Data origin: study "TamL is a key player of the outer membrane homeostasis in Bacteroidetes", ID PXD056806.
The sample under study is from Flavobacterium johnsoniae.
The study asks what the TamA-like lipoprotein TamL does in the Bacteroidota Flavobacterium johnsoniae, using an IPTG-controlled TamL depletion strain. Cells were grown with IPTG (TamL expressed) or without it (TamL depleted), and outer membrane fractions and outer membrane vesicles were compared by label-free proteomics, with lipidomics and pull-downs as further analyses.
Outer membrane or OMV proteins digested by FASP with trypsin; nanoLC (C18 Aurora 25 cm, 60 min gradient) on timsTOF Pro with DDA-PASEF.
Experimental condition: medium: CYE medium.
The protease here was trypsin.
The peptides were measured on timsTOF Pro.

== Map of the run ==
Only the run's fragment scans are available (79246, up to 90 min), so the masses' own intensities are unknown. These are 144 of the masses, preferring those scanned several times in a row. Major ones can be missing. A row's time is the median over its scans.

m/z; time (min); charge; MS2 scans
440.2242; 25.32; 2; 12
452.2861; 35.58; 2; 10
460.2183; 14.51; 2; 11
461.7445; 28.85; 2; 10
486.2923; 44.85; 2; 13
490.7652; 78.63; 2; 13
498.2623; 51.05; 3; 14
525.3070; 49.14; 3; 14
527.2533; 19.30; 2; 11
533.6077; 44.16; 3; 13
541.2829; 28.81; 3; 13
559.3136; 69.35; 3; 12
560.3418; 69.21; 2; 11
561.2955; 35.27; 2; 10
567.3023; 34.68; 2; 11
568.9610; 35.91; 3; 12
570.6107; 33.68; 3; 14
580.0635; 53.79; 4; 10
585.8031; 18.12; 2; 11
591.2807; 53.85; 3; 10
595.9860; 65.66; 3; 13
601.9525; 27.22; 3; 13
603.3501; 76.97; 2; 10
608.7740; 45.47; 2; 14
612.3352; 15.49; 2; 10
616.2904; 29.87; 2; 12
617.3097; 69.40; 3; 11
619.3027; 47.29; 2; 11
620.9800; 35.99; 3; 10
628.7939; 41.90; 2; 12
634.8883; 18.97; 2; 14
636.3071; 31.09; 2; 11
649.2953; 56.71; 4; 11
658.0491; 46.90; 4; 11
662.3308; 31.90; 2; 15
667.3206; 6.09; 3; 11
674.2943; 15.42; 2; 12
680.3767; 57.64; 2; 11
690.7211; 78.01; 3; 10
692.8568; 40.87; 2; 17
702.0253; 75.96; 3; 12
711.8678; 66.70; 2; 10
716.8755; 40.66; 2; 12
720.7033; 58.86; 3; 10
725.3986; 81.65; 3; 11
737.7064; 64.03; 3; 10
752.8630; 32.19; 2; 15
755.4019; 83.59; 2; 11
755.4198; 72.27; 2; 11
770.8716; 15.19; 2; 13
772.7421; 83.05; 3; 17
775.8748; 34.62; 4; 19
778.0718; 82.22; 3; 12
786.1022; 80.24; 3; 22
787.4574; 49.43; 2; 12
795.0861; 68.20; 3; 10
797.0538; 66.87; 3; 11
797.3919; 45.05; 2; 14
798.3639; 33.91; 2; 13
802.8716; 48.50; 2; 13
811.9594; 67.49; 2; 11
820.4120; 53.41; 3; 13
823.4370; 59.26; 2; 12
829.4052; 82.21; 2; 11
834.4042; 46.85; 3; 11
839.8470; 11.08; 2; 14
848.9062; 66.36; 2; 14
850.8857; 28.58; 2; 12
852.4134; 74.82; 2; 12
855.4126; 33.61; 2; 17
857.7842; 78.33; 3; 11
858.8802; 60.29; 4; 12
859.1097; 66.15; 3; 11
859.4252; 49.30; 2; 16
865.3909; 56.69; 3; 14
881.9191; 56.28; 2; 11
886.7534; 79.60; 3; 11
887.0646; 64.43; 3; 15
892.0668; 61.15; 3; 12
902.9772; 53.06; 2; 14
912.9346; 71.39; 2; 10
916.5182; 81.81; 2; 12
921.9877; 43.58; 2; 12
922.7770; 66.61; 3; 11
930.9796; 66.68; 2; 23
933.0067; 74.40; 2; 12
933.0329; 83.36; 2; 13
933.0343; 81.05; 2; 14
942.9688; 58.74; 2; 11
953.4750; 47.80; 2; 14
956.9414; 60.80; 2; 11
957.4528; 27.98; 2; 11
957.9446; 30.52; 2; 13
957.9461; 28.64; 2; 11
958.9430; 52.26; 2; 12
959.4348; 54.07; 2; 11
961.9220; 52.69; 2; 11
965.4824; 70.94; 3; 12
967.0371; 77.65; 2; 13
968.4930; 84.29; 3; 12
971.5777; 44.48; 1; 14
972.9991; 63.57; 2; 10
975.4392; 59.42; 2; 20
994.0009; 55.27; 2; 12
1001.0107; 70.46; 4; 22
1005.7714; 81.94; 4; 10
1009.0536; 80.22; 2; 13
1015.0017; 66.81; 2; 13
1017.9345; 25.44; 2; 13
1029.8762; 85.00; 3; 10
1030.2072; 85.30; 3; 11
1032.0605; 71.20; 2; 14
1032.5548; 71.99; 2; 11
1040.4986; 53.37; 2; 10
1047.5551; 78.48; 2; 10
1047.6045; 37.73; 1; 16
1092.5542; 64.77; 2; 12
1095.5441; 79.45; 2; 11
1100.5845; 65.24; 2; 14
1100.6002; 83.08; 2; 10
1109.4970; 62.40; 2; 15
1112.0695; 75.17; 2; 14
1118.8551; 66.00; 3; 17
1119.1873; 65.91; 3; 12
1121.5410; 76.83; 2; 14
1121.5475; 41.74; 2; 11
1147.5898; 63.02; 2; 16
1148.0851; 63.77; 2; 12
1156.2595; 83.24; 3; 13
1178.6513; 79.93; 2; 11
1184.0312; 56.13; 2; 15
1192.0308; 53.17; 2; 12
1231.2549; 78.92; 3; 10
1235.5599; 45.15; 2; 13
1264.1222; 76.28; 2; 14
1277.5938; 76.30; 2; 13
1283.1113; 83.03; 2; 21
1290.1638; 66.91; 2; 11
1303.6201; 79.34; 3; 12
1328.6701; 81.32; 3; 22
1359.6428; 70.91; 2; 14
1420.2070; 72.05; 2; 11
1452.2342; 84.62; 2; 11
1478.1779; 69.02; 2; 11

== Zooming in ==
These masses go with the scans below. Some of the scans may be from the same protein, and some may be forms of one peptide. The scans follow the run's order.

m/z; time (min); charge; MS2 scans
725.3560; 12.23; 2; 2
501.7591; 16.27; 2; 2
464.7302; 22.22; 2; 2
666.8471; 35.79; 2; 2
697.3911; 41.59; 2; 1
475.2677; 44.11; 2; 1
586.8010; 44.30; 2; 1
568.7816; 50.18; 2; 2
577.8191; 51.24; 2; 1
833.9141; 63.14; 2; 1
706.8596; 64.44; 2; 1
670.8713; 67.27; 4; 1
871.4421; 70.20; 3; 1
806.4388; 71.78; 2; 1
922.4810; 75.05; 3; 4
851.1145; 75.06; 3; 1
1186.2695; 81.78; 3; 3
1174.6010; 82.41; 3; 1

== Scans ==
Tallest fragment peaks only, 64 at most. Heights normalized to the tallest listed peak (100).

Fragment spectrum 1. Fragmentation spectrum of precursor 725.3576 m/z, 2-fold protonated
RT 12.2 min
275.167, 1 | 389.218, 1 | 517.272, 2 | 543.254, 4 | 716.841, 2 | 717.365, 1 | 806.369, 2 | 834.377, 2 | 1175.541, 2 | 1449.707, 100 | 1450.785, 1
ID: RVGDDQYVGANAGK
Confidence: 0.90
Protein: TonB-dependent receptor (Fjoh_0423, A5FMW0)
Annotated peaks: 275.167 = y3, 389.218 = y4, 517.272 = y6, 543.254 = b5, 716.841 = prec-NH3++, 834.377 = b7, 1175.541 = b11, 1449.707 = prec

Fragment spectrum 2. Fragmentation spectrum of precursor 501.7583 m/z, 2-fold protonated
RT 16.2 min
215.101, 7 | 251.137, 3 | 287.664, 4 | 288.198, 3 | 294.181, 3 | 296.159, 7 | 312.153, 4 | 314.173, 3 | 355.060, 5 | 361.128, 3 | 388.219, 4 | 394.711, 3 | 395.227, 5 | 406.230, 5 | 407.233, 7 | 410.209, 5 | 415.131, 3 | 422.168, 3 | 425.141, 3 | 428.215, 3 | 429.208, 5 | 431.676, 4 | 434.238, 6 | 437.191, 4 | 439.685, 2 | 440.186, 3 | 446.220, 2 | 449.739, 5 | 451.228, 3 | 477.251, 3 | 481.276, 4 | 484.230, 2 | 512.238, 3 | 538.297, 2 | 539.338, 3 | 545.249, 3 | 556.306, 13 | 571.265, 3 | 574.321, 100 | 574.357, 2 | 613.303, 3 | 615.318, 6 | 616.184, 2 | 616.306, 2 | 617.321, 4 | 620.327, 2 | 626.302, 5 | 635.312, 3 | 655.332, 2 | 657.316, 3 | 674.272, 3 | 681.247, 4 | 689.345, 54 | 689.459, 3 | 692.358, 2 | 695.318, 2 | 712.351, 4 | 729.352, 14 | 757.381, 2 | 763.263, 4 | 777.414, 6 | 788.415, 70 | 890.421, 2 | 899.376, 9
ID: DVVDPATGTK
Confidence: 0.90
Protein: DUF3078 domain-containing protein (Fjoh_1522, A5FJS1)
Annotated peaks: 215.101 = b2, 287.664 = y6++, 296.159 = b3-H2O, 314.173 = b3, 388.219 = y4-H2O, 394.711 = y8++, 406.230 = y4, 428.215 = int(PATGT), 556.306 = y6-H2O, 574.321 = y6, 689.345 = y7, 788.415 = y8

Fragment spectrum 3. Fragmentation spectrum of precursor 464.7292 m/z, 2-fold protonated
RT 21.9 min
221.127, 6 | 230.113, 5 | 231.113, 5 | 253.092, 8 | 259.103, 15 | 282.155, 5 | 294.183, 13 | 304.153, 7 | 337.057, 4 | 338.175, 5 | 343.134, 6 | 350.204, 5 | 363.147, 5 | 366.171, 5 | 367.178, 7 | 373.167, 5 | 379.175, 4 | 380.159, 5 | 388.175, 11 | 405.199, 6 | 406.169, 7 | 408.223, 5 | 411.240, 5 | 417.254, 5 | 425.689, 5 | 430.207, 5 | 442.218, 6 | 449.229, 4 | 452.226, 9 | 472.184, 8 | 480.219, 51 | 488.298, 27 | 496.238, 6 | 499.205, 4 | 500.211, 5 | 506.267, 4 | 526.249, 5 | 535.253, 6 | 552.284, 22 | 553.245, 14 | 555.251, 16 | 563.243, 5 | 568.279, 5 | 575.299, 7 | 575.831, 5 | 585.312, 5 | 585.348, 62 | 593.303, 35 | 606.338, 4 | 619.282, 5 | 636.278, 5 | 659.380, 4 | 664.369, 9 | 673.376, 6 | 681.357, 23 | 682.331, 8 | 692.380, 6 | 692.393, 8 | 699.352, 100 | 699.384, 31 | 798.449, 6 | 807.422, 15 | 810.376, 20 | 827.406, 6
ID: TQFSGNFK
Confidence: 0.99
Protein: TonB-dependent receptor (Fjoh_0423, A5FMW0)
Annotated peaks: 230.113 = b2, 259.103 = int(SGN), 294.183 = y2, 405.199 = y7-H2O++, 408.223 = y3, 535.253 = y5-NH3, 552.284 = y5, 682.331 = y6-NH3, 699.352 = y6, 810.376 = y7-NH3, 827.406 = y7
Likely interfering peptide: DHINLVNPANKR [z=3] - 480.219 = b4, 488.298 = y4, 585.348 = y5, 593.303 = b5, 692.380 = b6

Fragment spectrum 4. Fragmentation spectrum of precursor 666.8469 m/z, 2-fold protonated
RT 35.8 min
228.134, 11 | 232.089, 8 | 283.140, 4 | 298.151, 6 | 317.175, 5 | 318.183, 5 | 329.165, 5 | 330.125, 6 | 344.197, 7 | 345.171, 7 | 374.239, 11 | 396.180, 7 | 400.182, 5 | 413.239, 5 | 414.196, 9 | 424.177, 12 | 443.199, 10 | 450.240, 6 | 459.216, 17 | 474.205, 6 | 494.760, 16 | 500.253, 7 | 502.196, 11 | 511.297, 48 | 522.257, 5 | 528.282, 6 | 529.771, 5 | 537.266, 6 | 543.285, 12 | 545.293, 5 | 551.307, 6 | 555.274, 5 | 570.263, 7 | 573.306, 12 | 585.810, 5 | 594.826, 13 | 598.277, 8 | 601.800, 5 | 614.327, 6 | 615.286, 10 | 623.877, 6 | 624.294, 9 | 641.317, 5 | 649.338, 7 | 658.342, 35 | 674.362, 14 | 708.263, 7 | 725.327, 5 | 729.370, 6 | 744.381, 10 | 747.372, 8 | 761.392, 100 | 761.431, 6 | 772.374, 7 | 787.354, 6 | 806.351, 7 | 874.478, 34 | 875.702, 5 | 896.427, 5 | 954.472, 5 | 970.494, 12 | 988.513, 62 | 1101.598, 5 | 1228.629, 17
ID: SGSLNISYHNLK
Confidence: 0.99
Protein: TonB-dependent receptor (Fjoh_0423, A5FMW0)
Annotated peaks: 228.134 = int(LN), 232.089 = b3, 345.171 = b4, 374.239 = y3, 459.216 = b5, 494.760 = y8++, 511.297 = y4, 551.307 = y9++, 555.274 = b6-NH3, 585.810 = y10-H2O++, 594.826 = y10++, 614.327 = y11-H2O++, 641.317 = b7-H2O, 658.342 = prec-NH3++, 674.362 = y5, 744.381 = y6-NH3, 761.392 = y6, 874.478 = y7, 970.494 = y8-H2O, 988.513 = y8, 1101.598 = y9, 1228.629 = y11-NH3

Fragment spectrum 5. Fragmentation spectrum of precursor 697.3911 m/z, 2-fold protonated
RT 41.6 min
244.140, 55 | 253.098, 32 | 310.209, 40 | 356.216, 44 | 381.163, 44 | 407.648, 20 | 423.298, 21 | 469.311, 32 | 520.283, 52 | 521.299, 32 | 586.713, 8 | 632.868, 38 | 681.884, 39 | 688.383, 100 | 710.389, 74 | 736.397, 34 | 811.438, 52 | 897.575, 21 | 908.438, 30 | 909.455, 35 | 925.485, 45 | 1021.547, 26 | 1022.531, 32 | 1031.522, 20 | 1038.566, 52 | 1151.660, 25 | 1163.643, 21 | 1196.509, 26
ID: ELILNTAQNHLK
Confidence: 0.99
Protein: Peptidoglycan-binding domain 1 protein (Fjoh_3167, A5FF42)
Annotated peaks: 356.216 = b3, 632.868 = y11++, 688.383 = prec-H2O++, 710.389 = y6, 811.438 = y7, 925.485 = y8, 1021.547 = y9-NH3, 1038.566 = y9, 1151.660 = y10

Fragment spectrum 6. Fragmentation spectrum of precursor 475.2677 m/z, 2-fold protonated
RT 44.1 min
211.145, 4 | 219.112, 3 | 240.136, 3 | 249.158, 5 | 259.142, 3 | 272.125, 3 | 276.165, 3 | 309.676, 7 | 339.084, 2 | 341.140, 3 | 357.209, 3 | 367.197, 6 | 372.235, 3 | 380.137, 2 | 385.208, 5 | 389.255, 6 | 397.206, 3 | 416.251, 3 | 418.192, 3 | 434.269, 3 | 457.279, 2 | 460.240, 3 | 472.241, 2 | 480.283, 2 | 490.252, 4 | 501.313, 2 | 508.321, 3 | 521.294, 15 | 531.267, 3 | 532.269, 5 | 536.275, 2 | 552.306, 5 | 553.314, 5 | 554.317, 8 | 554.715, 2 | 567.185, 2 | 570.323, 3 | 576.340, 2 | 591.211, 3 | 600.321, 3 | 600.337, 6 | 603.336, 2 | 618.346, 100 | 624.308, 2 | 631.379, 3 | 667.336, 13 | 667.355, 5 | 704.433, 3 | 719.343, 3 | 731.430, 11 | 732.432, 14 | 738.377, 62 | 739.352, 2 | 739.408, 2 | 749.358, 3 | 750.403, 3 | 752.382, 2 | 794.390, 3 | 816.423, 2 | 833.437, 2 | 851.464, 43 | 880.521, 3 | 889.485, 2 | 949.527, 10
ID: AFIPSSISK
Confidence: 0.90
Protein: TonB-dependent receptor (Fjoh_0423, A5FMW0)
Annotated peaks: 219.112 = b2, 272.125 = int(PSS), 309.676 = y6++, 357.209 = y7-H2O++, 385.208 = int(IPSS), 416.251 = y4-H2O, 472.241 = int(PSSIS), 521.294 = y5, 600.337 = y6-H2O, 618.346 = y6, 731.430 = y7

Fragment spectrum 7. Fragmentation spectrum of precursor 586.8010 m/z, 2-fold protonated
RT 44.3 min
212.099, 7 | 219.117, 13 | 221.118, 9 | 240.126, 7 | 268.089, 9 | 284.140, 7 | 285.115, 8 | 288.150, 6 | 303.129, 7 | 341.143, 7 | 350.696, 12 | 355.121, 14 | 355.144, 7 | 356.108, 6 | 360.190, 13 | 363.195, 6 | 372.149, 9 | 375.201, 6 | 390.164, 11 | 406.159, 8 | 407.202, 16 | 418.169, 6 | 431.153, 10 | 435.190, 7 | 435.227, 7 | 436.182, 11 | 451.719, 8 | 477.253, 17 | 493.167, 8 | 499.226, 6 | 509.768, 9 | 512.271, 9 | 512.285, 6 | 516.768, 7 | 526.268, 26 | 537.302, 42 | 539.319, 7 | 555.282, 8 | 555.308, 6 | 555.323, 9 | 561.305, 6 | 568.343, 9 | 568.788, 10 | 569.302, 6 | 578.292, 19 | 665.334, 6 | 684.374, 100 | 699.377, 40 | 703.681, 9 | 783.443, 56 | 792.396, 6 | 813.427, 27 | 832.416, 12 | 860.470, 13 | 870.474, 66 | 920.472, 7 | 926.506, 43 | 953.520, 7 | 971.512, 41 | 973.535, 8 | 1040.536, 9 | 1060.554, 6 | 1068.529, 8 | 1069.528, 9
ID: NSTSVFINYK
Confidence: 0.99
Protein: TonB-dependent receptor (Fjoh_0423, A5FMW0)
Annotated peaks: 285.115 = b3-H2O, 303.129 = b3, 372.149 = b4-H2O, 375.201 = int(FIN), 390.164 = b4, 435.227 = int(TSVF), 477.253 = y8-H2O++, 537.302 = y4, 578.292 = prec-NH3++, 684.374 = y5, 783.443 = y6, 870.474 = y7, 953.520 = y8-H2O, 971.512 = y8, 1040.536 = y9-H2O

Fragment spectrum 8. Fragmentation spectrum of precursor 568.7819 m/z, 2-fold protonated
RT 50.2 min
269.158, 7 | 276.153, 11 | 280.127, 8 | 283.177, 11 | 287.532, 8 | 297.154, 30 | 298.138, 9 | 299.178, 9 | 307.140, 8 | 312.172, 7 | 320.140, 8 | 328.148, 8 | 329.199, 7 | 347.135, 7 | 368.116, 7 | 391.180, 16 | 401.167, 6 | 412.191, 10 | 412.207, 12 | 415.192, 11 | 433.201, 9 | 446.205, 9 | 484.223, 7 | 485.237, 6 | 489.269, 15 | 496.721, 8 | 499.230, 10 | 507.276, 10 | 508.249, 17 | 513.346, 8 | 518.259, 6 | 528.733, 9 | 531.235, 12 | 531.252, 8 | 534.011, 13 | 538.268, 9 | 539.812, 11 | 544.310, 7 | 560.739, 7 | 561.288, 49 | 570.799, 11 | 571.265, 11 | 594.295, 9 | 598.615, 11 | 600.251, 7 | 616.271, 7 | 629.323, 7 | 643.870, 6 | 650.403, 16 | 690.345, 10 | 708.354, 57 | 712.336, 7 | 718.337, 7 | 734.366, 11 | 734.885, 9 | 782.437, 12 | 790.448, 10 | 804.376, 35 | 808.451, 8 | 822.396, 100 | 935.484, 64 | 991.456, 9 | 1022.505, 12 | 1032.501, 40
ID: NSLNFGLDEK
Confidence: 0.99
Protein: TonB-dependent receptor (Fjoh_0423, A5FMW0)
Annotated peaks: 276.153 = y2, 297.154 = b3-H2O, 298.138 = b3-NH3, 391.180 = y3, 561.288 = y5, 616.271 = b6-NH3, 690.345 = y6-H2O, 708.354 = y6, 804.376 = y7-H2O, 822.396 = y7, 935.484 = y8, 1022.505 = y9

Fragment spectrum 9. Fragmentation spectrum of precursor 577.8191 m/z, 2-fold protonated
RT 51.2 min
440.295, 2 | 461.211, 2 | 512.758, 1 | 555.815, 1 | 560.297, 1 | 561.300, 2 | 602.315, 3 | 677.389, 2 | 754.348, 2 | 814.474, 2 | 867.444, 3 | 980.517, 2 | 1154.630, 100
ID: TGYRFEILR
Confidence: 0.90
Protein: TonB-dependent receptor (Fjoh_0423, A5FMW0)
Annotated peaks: 461.211 = b4-NH3, 677.389 = y5, 754.348 = b6, 867.444 = b7, 980.517 = b8, 1154.630 = prec

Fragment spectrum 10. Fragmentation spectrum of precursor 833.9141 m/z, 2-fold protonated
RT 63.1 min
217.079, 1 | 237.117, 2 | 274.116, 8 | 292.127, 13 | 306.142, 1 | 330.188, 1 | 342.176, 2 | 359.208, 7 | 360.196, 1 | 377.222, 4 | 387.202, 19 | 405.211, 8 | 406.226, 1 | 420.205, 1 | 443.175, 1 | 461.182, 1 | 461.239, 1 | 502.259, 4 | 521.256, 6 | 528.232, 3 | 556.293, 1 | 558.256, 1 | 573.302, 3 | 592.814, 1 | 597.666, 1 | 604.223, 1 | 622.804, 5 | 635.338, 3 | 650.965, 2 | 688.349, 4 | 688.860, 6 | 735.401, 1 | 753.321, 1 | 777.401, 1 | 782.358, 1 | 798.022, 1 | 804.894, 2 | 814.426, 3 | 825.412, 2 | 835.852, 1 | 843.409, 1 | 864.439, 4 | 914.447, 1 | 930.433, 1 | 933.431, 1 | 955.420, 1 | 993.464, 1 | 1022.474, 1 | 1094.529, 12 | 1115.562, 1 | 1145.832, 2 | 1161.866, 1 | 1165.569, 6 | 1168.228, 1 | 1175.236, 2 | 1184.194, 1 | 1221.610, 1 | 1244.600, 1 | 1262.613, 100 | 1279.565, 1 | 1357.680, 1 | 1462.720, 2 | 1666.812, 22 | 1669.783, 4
ID: GFSLPATEETLTSEGK
Confidence: 0.99
Protein: TonB-dependent receptor (Fjoh_0423, A5FMW0)
Annotated peaks: 217.079 = int(SE), 274.116 = b3-H2O, 292.127 = b3, 387.202 = b4-H2O, 405.211 = b4, 420.205 = y4, 502.259 = b5, 521.256 = y5, 528.232 = int(PATEE), 573.302 = b6, 622.804 = y12-H2O++, 688.349 = y13++, 735.401 = y7, 825.412 = prec-NH3++, 864.439 = y8, 993.464 = y9, 1094.529 = y10, 1165.569 = y11, 1244.600 = y12-H2O, 1262.613 = y12, 1357.680 = y13-H2O, 1462.720 = y14, 1666.812 = prec

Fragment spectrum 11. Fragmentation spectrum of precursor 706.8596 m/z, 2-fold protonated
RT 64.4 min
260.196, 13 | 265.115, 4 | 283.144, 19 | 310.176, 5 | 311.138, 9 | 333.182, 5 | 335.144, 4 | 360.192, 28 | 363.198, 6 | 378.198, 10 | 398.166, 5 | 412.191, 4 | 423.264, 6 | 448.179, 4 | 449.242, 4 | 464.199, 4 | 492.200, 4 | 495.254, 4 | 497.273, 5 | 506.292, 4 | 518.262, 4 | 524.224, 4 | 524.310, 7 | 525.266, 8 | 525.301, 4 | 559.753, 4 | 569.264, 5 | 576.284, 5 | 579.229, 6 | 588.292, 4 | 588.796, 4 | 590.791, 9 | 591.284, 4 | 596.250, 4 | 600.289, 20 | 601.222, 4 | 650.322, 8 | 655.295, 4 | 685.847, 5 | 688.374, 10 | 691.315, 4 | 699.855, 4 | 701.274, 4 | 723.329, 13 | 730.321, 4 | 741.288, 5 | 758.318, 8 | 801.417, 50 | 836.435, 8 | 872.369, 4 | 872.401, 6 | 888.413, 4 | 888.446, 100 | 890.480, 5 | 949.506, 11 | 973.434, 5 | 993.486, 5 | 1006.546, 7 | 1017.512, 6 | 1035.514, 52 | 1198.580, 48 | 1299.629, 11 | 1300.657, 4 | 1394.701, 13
ID: LTYFSNYTYLK
Confidence: 0.99
Protein: TonB-dependent receptor (Fjoh_0423, A5FMW0)
Annotated peaks: 260.196 = y2, 283.144 = int(YF-CO), 311.138 = int(YF), 360.192 = b3-H2O, 378.198 = b3, 412.191 = int(TYF), 423.264 = y3, 497.273 = a4, 506.292 = y4-H2O, 518.262 = y8++, 524.310 = y4, 525.266 = b4, 590.791 = y9-H2O++, 591.284 = y9-NH3++, 650.322 = y10++, 801.417 = y6, 872.369 = b7-NH3, 888.446 = y7, 973.434 = b8-NH3, 1017.512 = y8-H2O, 1035.514 = y8, 1198.580 = y9, 1299.629 = y10

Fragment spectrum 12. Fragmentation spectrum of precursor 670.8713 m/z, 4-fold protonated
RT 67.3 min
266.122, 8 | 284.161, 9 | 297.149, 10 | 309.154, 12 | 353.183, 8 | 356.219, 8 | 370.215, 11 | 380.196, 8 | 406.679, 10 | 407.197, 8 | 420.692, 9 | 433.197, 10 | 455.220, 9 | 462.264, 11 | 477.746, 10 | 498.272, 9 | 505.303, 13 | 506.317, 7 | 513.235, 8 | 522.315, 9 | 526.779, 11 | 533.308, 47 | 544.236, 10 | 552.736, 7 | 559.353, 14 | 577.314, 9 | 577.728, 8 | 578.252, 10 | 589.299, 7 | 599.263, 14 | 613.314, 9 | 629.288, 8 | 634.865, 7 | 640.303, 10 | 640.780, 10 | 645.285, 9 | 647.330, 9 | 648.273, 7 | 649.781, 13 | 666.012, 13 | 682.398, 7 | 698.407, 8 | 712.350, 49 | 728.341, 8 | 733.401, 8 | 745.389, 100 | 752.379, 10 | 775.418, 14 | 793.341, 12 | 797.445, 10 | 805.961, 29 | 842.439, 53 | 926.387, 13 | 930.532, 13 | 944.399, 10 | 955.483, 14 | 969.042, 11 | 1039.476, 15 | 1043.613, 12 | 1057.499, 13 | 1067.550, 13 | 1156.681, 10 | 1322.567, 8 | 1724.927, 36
ID: KAVYAPDPLDPTQQILIEEGQKVK
Confidence: 0.90
Protein: DUF3078 domain-containing protein (Fjoh_1522, A5FJS1)
Annotated peaks: 356.219 = int(LIE), 462.264 = b4, 522.315 = y9++, 526.779 = b10-H2O++, 533.308 = b5, 559.353 = y5, 698.407 = y12-NH3++, 745.389 = b7, 797.445 = y14-NH3++, 805.961 = y14++, 842.439 = b8, 930.532 = y8, 1043.613 = y9, 1156.681 = y10
Likely interfering peptide: LHEFNSESILEISYSDK [z=3] - 380.196 = b3, 712.350 = y6, 728.341 = b6, 1057.499 = b9

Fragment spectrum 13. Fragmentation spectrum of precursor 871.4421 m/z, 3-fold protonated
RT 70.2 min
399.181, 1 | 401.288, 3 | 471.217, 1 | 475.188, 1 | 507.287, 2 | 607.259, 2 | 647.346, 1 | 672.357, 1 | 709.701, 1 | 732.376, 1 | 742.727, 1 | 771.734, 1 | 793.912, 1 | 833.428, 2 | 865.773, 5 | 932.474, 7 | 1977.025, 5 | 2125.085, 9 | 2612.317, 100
ID: NSTSVFINYKDSNEPRPFDILR
Confidence: 0.60
Protein: TonB-dependent receptor (Fjoh_0423, A5FMW0), if the peptide is right
Annotated peaks: 401.288 = y3, 471.217 = b5-H2O, 672.357 = y11++, 833.428 = y21+++, 865.773 = prec-NH3+++, 932.474 = y15++, 1977.025 = y16, 2612.317 = prec

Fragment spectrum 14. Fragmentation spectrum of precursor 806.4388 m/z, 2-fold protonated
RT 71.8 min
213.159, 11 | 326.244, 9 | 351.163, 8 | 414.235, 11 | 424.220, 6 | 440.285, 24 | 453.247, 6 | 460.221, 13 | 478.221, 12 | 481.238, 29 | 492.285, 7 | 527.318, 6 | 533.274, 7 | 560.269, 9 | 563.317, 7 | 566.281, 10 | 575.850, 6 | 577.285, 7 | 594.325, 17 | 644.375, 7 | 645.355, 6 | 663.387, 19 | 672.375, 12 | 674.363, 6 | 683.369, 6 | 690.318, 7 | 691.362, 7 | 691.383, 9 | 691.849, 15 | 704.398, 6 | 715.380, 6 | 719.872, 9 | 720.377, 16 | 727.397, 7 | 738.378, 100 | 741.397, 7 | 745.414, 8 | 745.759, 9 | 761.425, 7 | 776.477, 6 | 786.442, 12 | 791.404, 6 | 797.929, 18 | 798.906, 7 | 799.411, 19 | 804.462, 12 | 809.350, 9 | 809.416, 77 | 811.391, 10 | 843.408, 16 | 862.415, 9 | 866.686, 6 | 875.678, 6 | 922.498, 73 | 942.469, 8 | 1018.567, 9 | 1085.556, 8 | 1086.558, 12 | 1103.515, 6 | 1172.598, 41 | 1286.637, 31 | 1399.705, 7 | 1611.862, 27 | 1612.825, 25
ID: LVLNSYLAGSIGNYK
Confidence: 0.99
Protein: TonB-dependent receptor (Fjoh_0423, A5FMW0)
Annotated peaks: 213.159 = b2, 326.244 = b3, 414.235 = int(VLNS), 424.220 = y3, 440.285 = b4, 453.247 = y9-NH3++, 481.238 = y4, 527.318 = b5, 594.325 = y5, 672.375 = b6-H2O, 691.362 = y13-H2O++, 691.849 = y13-NH3++, 720.377 = y7-H2O, 738.378 = y7, 741.397 = y14-NH3++, 786.442 = b7-NH3, 791.404 = y8-H2O, 797.929 = prec-NH3++, 809.416 = y8, 922.498 = y9, 1018.567 = b10, 1085.556 = y10, 1172.598 = y11, 1286.637 = y12, 1399.705 = y13

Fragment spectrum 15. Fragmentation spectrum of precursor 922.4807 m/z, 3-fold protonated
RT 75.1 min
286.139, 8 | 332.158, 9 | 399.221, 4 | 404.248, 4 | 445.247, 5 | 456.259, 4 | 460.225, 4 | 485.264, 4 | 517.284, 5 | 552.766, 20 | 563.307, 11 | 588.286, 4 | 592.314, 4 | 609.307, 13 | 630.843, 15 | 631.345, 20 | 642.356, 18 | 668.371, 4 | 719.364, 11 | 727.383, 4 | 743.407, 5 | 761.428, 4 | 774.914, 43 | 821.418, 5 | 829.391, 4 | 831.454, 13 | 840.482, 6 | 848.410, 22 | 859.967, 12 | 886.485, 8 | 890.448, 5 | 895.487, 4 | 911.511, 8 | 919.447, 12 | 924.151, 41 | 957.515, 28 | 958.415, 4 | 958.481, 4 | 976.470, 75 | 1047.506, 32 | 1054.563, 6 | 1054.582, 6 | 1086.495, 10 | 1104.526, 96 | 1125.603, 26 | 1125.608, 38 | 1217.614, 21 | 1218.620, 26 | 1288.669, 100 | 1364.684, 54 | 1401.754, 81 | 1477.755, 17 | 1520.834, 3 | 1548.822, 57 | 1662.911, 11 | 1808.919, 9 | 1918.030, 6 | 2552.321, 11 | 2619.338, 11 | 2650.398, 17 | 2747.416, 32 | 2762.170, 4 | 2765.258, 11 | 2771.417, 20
ID: DVAISRPFAPAYIFLGAGAENSNKEK
Confidence: 0.99
Protein: DUF3078 domain-containing protein (Fjoh_1522, A5FJS1)
Annotated peaks: 286.139 = b3, 332.158 = int(PAY), 399.221 = b4, 404.248 = y3, 445.247 = int(PAYI), 460.225 = y8++, 552.766 = y11++, 563.307 = b11++, 592.314 = int(PAYIF), 609.307 = y12++, 642.356 = b6, 719.364 = y6, 774.914 = b14++, 831.454 = b15++, 848.410 = y7, 859.967 = b16++, 886.485 = b8, 895.487 = b17++, 919.447 = y8, 957.515 = b9, 976.470 = y9, 1047.506 = y10, 1054.563 = b10, 1104.526 = y11, 1125.603 = b11, 1217.614 = y12, 1218.620 = y12 isotope, 1288.669 = b12, 1364.684 = y13, 1401.754 = b13, 1477.755 = y14, 1520.834 = a14, 1548.822 = b14, 1808.919 = y17, 1918.030 = b19, 2619.338 = b25, 2650.398 = y25

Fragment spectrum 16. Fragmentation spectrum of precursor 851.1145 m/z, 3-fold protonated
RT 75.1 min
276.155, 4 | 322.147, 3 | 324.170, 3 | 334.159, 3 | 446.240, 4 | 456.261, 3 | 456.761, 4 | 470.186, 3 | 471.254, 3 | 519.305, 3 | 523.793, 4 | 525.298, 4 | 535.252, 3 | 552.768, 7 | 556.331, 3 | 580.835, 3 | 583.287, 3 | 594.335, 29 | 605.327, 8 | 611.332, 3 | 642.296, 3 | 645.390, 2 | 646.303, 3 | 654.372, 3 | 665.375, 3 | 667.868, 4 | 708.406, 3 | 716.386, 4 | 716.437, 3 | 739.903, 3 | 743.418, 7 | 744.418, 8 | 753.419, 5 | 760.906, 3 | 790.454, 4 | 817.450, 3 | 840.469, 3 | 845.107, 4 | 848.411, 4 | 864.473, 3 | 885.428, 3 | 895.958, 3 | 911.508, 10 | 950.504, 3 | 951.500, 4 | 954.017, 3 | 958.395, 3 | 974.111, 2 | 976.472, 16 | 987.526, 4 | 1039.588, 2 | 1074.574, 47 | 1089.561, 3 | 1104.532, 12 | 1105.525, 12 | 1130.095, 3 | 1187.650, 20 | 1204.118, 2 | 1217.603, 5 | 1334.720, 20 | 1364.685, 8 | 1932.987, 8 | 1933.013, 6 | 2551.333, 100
Against scan 15, the neutral mass is about 214.10 Da lighter. Recurring here: that scan's y7, y9, y11, y11++, y12 and y13. Moved by the same mass, divided by the ion's charge: scan 15's b9 to 743.418 (b7 here), b10 to 840.469 (b8 here), b11 to 911.508 (b9 here), b11++ to 456.261 (b9++ here), b12 to 1074.574 (b10 here).
ID: AISRPFAPAYIFLGAGAENSNKEK
Confidence: 0.90
Protein: DUF3078 domain-containing protein (Fjoh_1522, A5FJS1)
Annotated peaks: 276.155 = y2, 456.261 = b9++, 456.761 = b9++ isotope, 552.768 = y11++, 594.335 = b11++, 605.327 = y5, 654.372 = b6-H2O, 667.868 = b12++, 743.418 = b7, 744.418 = b14-NH3++, 840.469 = b8, 845.107 = prec-H2O+++, 848.411 = y7, 895.958 = y17-H2O++, 911.508 = b9, 976.472 = y9, 1074.574 = b10, 1104.532 = y11, 1130.095 = b22-NH3++, 1187.650 = b11, 1217.603 = y12, 1334.720 = b12, 1364.685 = y13, 2551.333 = prec

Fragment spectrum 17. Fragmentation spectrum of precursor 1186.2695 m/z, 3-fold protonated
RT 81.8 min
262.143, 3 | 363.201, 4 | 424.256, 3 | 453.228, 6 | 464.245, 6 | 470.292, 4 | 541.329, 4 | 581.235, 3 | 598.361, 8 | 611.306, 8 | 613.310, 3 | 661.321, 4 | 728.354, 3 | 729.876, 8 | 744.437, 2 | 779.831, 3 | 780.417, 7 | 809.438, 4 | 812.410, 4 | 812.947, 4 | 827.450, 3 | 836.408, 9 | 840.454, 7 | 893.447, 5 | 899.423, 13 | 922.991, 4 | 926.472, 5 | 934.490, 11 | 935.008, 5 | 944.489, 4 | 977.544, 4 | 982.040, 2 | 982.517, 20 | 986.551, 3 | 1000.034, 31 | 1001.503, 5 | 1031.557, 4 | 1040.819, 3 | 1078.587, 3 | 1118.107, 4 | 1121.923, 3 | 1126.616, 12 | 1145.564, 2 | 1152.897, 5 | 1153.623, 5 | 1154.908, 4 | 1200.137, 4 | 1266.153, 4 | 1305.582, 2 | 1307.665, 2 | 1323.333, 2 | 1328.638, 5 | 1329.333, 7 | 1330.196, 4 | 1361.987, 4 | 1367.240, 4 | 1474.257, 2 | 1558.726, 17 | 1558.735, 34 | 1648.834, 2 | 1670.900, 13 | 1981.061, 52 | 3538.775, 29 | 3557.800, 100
ID: KDLLQNNTTDITTVINTIPGVFMQSSNFTTSR
Confidence: 0.90
Protein: TonB-dependent receptor (Fjoh_0423, A5FMW0)
Annotated peaks: 363.201 = y3, 464.245 = y4, 470.292 = b4, 598.361 = b5, 611.306 = y5, 729.876 = b13++, 827.450 = b15-NH3++, 836.408 = y15++, 899.423 = y8, 934.490 = b17-H2O++, 1000.034 = b18++, 1118.107 = b21-NH3++, 1126.616 = b21++, 1200.137 = b22++, 1305.582 = y11, 1558.735 = y14, 1648.834 = y30-NH3++, 1670.900 = b15, 1981.061 = b18-H2O

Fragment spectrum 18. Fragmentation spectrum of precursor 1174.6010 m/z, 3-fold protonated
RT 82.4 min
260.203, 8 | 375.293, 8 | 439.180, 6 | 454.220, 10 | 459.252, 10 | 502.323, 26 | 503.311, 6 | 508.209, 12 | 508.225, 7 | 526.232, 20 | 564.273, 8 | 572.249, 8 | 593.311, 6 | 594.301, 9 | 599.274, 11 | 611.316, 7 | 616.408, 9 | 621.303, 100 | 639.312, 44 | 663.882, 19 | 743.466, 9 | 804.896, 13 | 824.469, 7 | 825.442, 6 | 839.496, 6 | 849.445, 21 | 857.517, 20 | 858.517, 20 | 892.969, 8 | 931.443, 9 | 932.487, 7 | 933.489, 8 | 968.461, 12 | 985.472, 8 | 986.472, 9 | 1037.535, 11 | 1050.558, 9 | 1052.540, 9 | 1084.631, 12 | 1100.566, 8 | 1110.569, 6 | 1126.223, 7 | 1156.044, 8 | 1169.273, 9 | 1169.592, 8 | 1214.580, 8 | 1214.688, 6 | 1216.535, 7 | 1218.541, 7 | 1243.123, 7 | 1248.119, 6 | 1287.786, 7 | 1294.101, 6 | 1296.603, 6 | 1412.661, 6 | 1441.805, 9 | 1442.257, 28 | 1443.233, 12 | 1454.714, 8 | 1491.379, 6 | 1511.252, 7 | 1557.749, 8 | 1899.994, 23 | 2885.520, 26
ID: AFYGSIPLTSGNSETVIDDIDLENLNQIEIIK
Confidence: 0.90
Protein: TonB-dependent receptor (Fjoh_0423, A5FMW0)
Annotated peaks: 502.323 = y4, 508.225 = b5-H2O, 526.232 = b5, 611.316 = a6, 621.303 = b6-H2O, 639.312 = b6, 663.882 = y11++, 743.466 = y6, 839.496 = y7-H2O, 849.445 = b8, 857.517 = y7, 858.517 = y7 isotope, 892.969 = y15++, 932.487 = b9-H2O, 933.489 = b9-H2O isotope, 1037.535 = b10, 1084.631 = y9, 1243.123 = y22++, 1441.805 = y12, 1442.257 = y26++

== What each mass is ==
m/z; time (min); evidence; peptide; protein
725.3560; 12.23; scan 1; RVGDDQYVGANAGK; TonB-dependent receptor (A5FMW0)
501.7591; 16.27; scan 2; DVVDPATGTK; DUF3078 domain-containing protein (A5FJS1)
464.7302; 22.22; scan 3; TQFSGNFK; TonB-dependent receptor (A5FMW0)
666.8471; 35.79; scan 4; SGSLNISYHNLK; TonB-dependent receptor (A5FMW0)
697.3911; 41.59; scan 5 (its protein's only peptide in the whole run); ELILNTAQNHLK; Peptidoglycan-binding domain 1 protein (A5FF42) (rests on one peptide)
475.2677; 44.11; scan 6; AFIPSSISK; TonB-dependent receptor (A5FMW0)
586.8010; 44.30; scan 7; NSTSVFINYK; TonB-dependent receptor (A5FMW0)
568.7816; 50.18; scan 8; NSLNFGLDEK; TonB-dependent receptor (A5FMW0)
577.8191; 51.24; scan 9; TGYRFEILR; TonB-dependent receptor (A5FMW0)
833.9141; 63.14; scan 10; GFSLPATEETLTSEGK; TonB-dependent receptor (A5FMW0)
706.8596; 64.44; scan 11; LTYFSNYTYLK; TonB-dependent receptor (A5FMW0)
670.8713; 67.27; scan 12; KAVYAPDPLDPTQQILIEEGQKVK; DUF3078 domain-containing protein (A5FJS1)
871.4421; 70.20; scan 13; NSTSVFINYKDSNEPRPFDILR (uncertain); TonB-dependent receptor (A5FMW0), if the peptide is right
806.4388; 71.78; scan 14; LVLNSYLAGSIGNYK; TonB-dependent receptor (A5FMW0)
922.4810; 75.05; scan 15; DVAISRPFAPAYIFLGAGAENSNKEK; DUF3078 domain-containing protein (A5FJS1)
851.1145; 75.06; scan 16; AISRPFAPAYIFLGAGAENSNKEK; DUF3078 domain-containing protein (A5FJS1)
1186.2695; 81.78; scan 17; KDLLQNNTTDITTVINTIPGVFMQSSNFTTSR; TonB-dependent receptor (A5FMW0)
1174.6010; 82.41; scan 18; AFYGSIPLTSGNSETVIDDIDLENLNQIEIIK; TonB-dependent receptor (A5FMW0)

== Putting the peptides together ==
- Scans 1, 3, 4, 6, 7, 8, 9, 10, 11, 14, 17 and 18: 12 peptides of TonB-dependent receptor (Fjoh_0423, A5FMW0). These scans cover residues 64-95, 114-145, 188-209, 238-257, 299-308, 330-337, 458-473, 518-531, 551-565 and 633-641 of its 696 residues. Scan 13 may belong here too.
- Scans 2, 12, 15 and 16: 4 peptides of DUF3078 domain-containing protein (Fjoh_1522, A5FJS1). These scans cover residues 148-173, 204-227 and 300-309 of its 333 residues.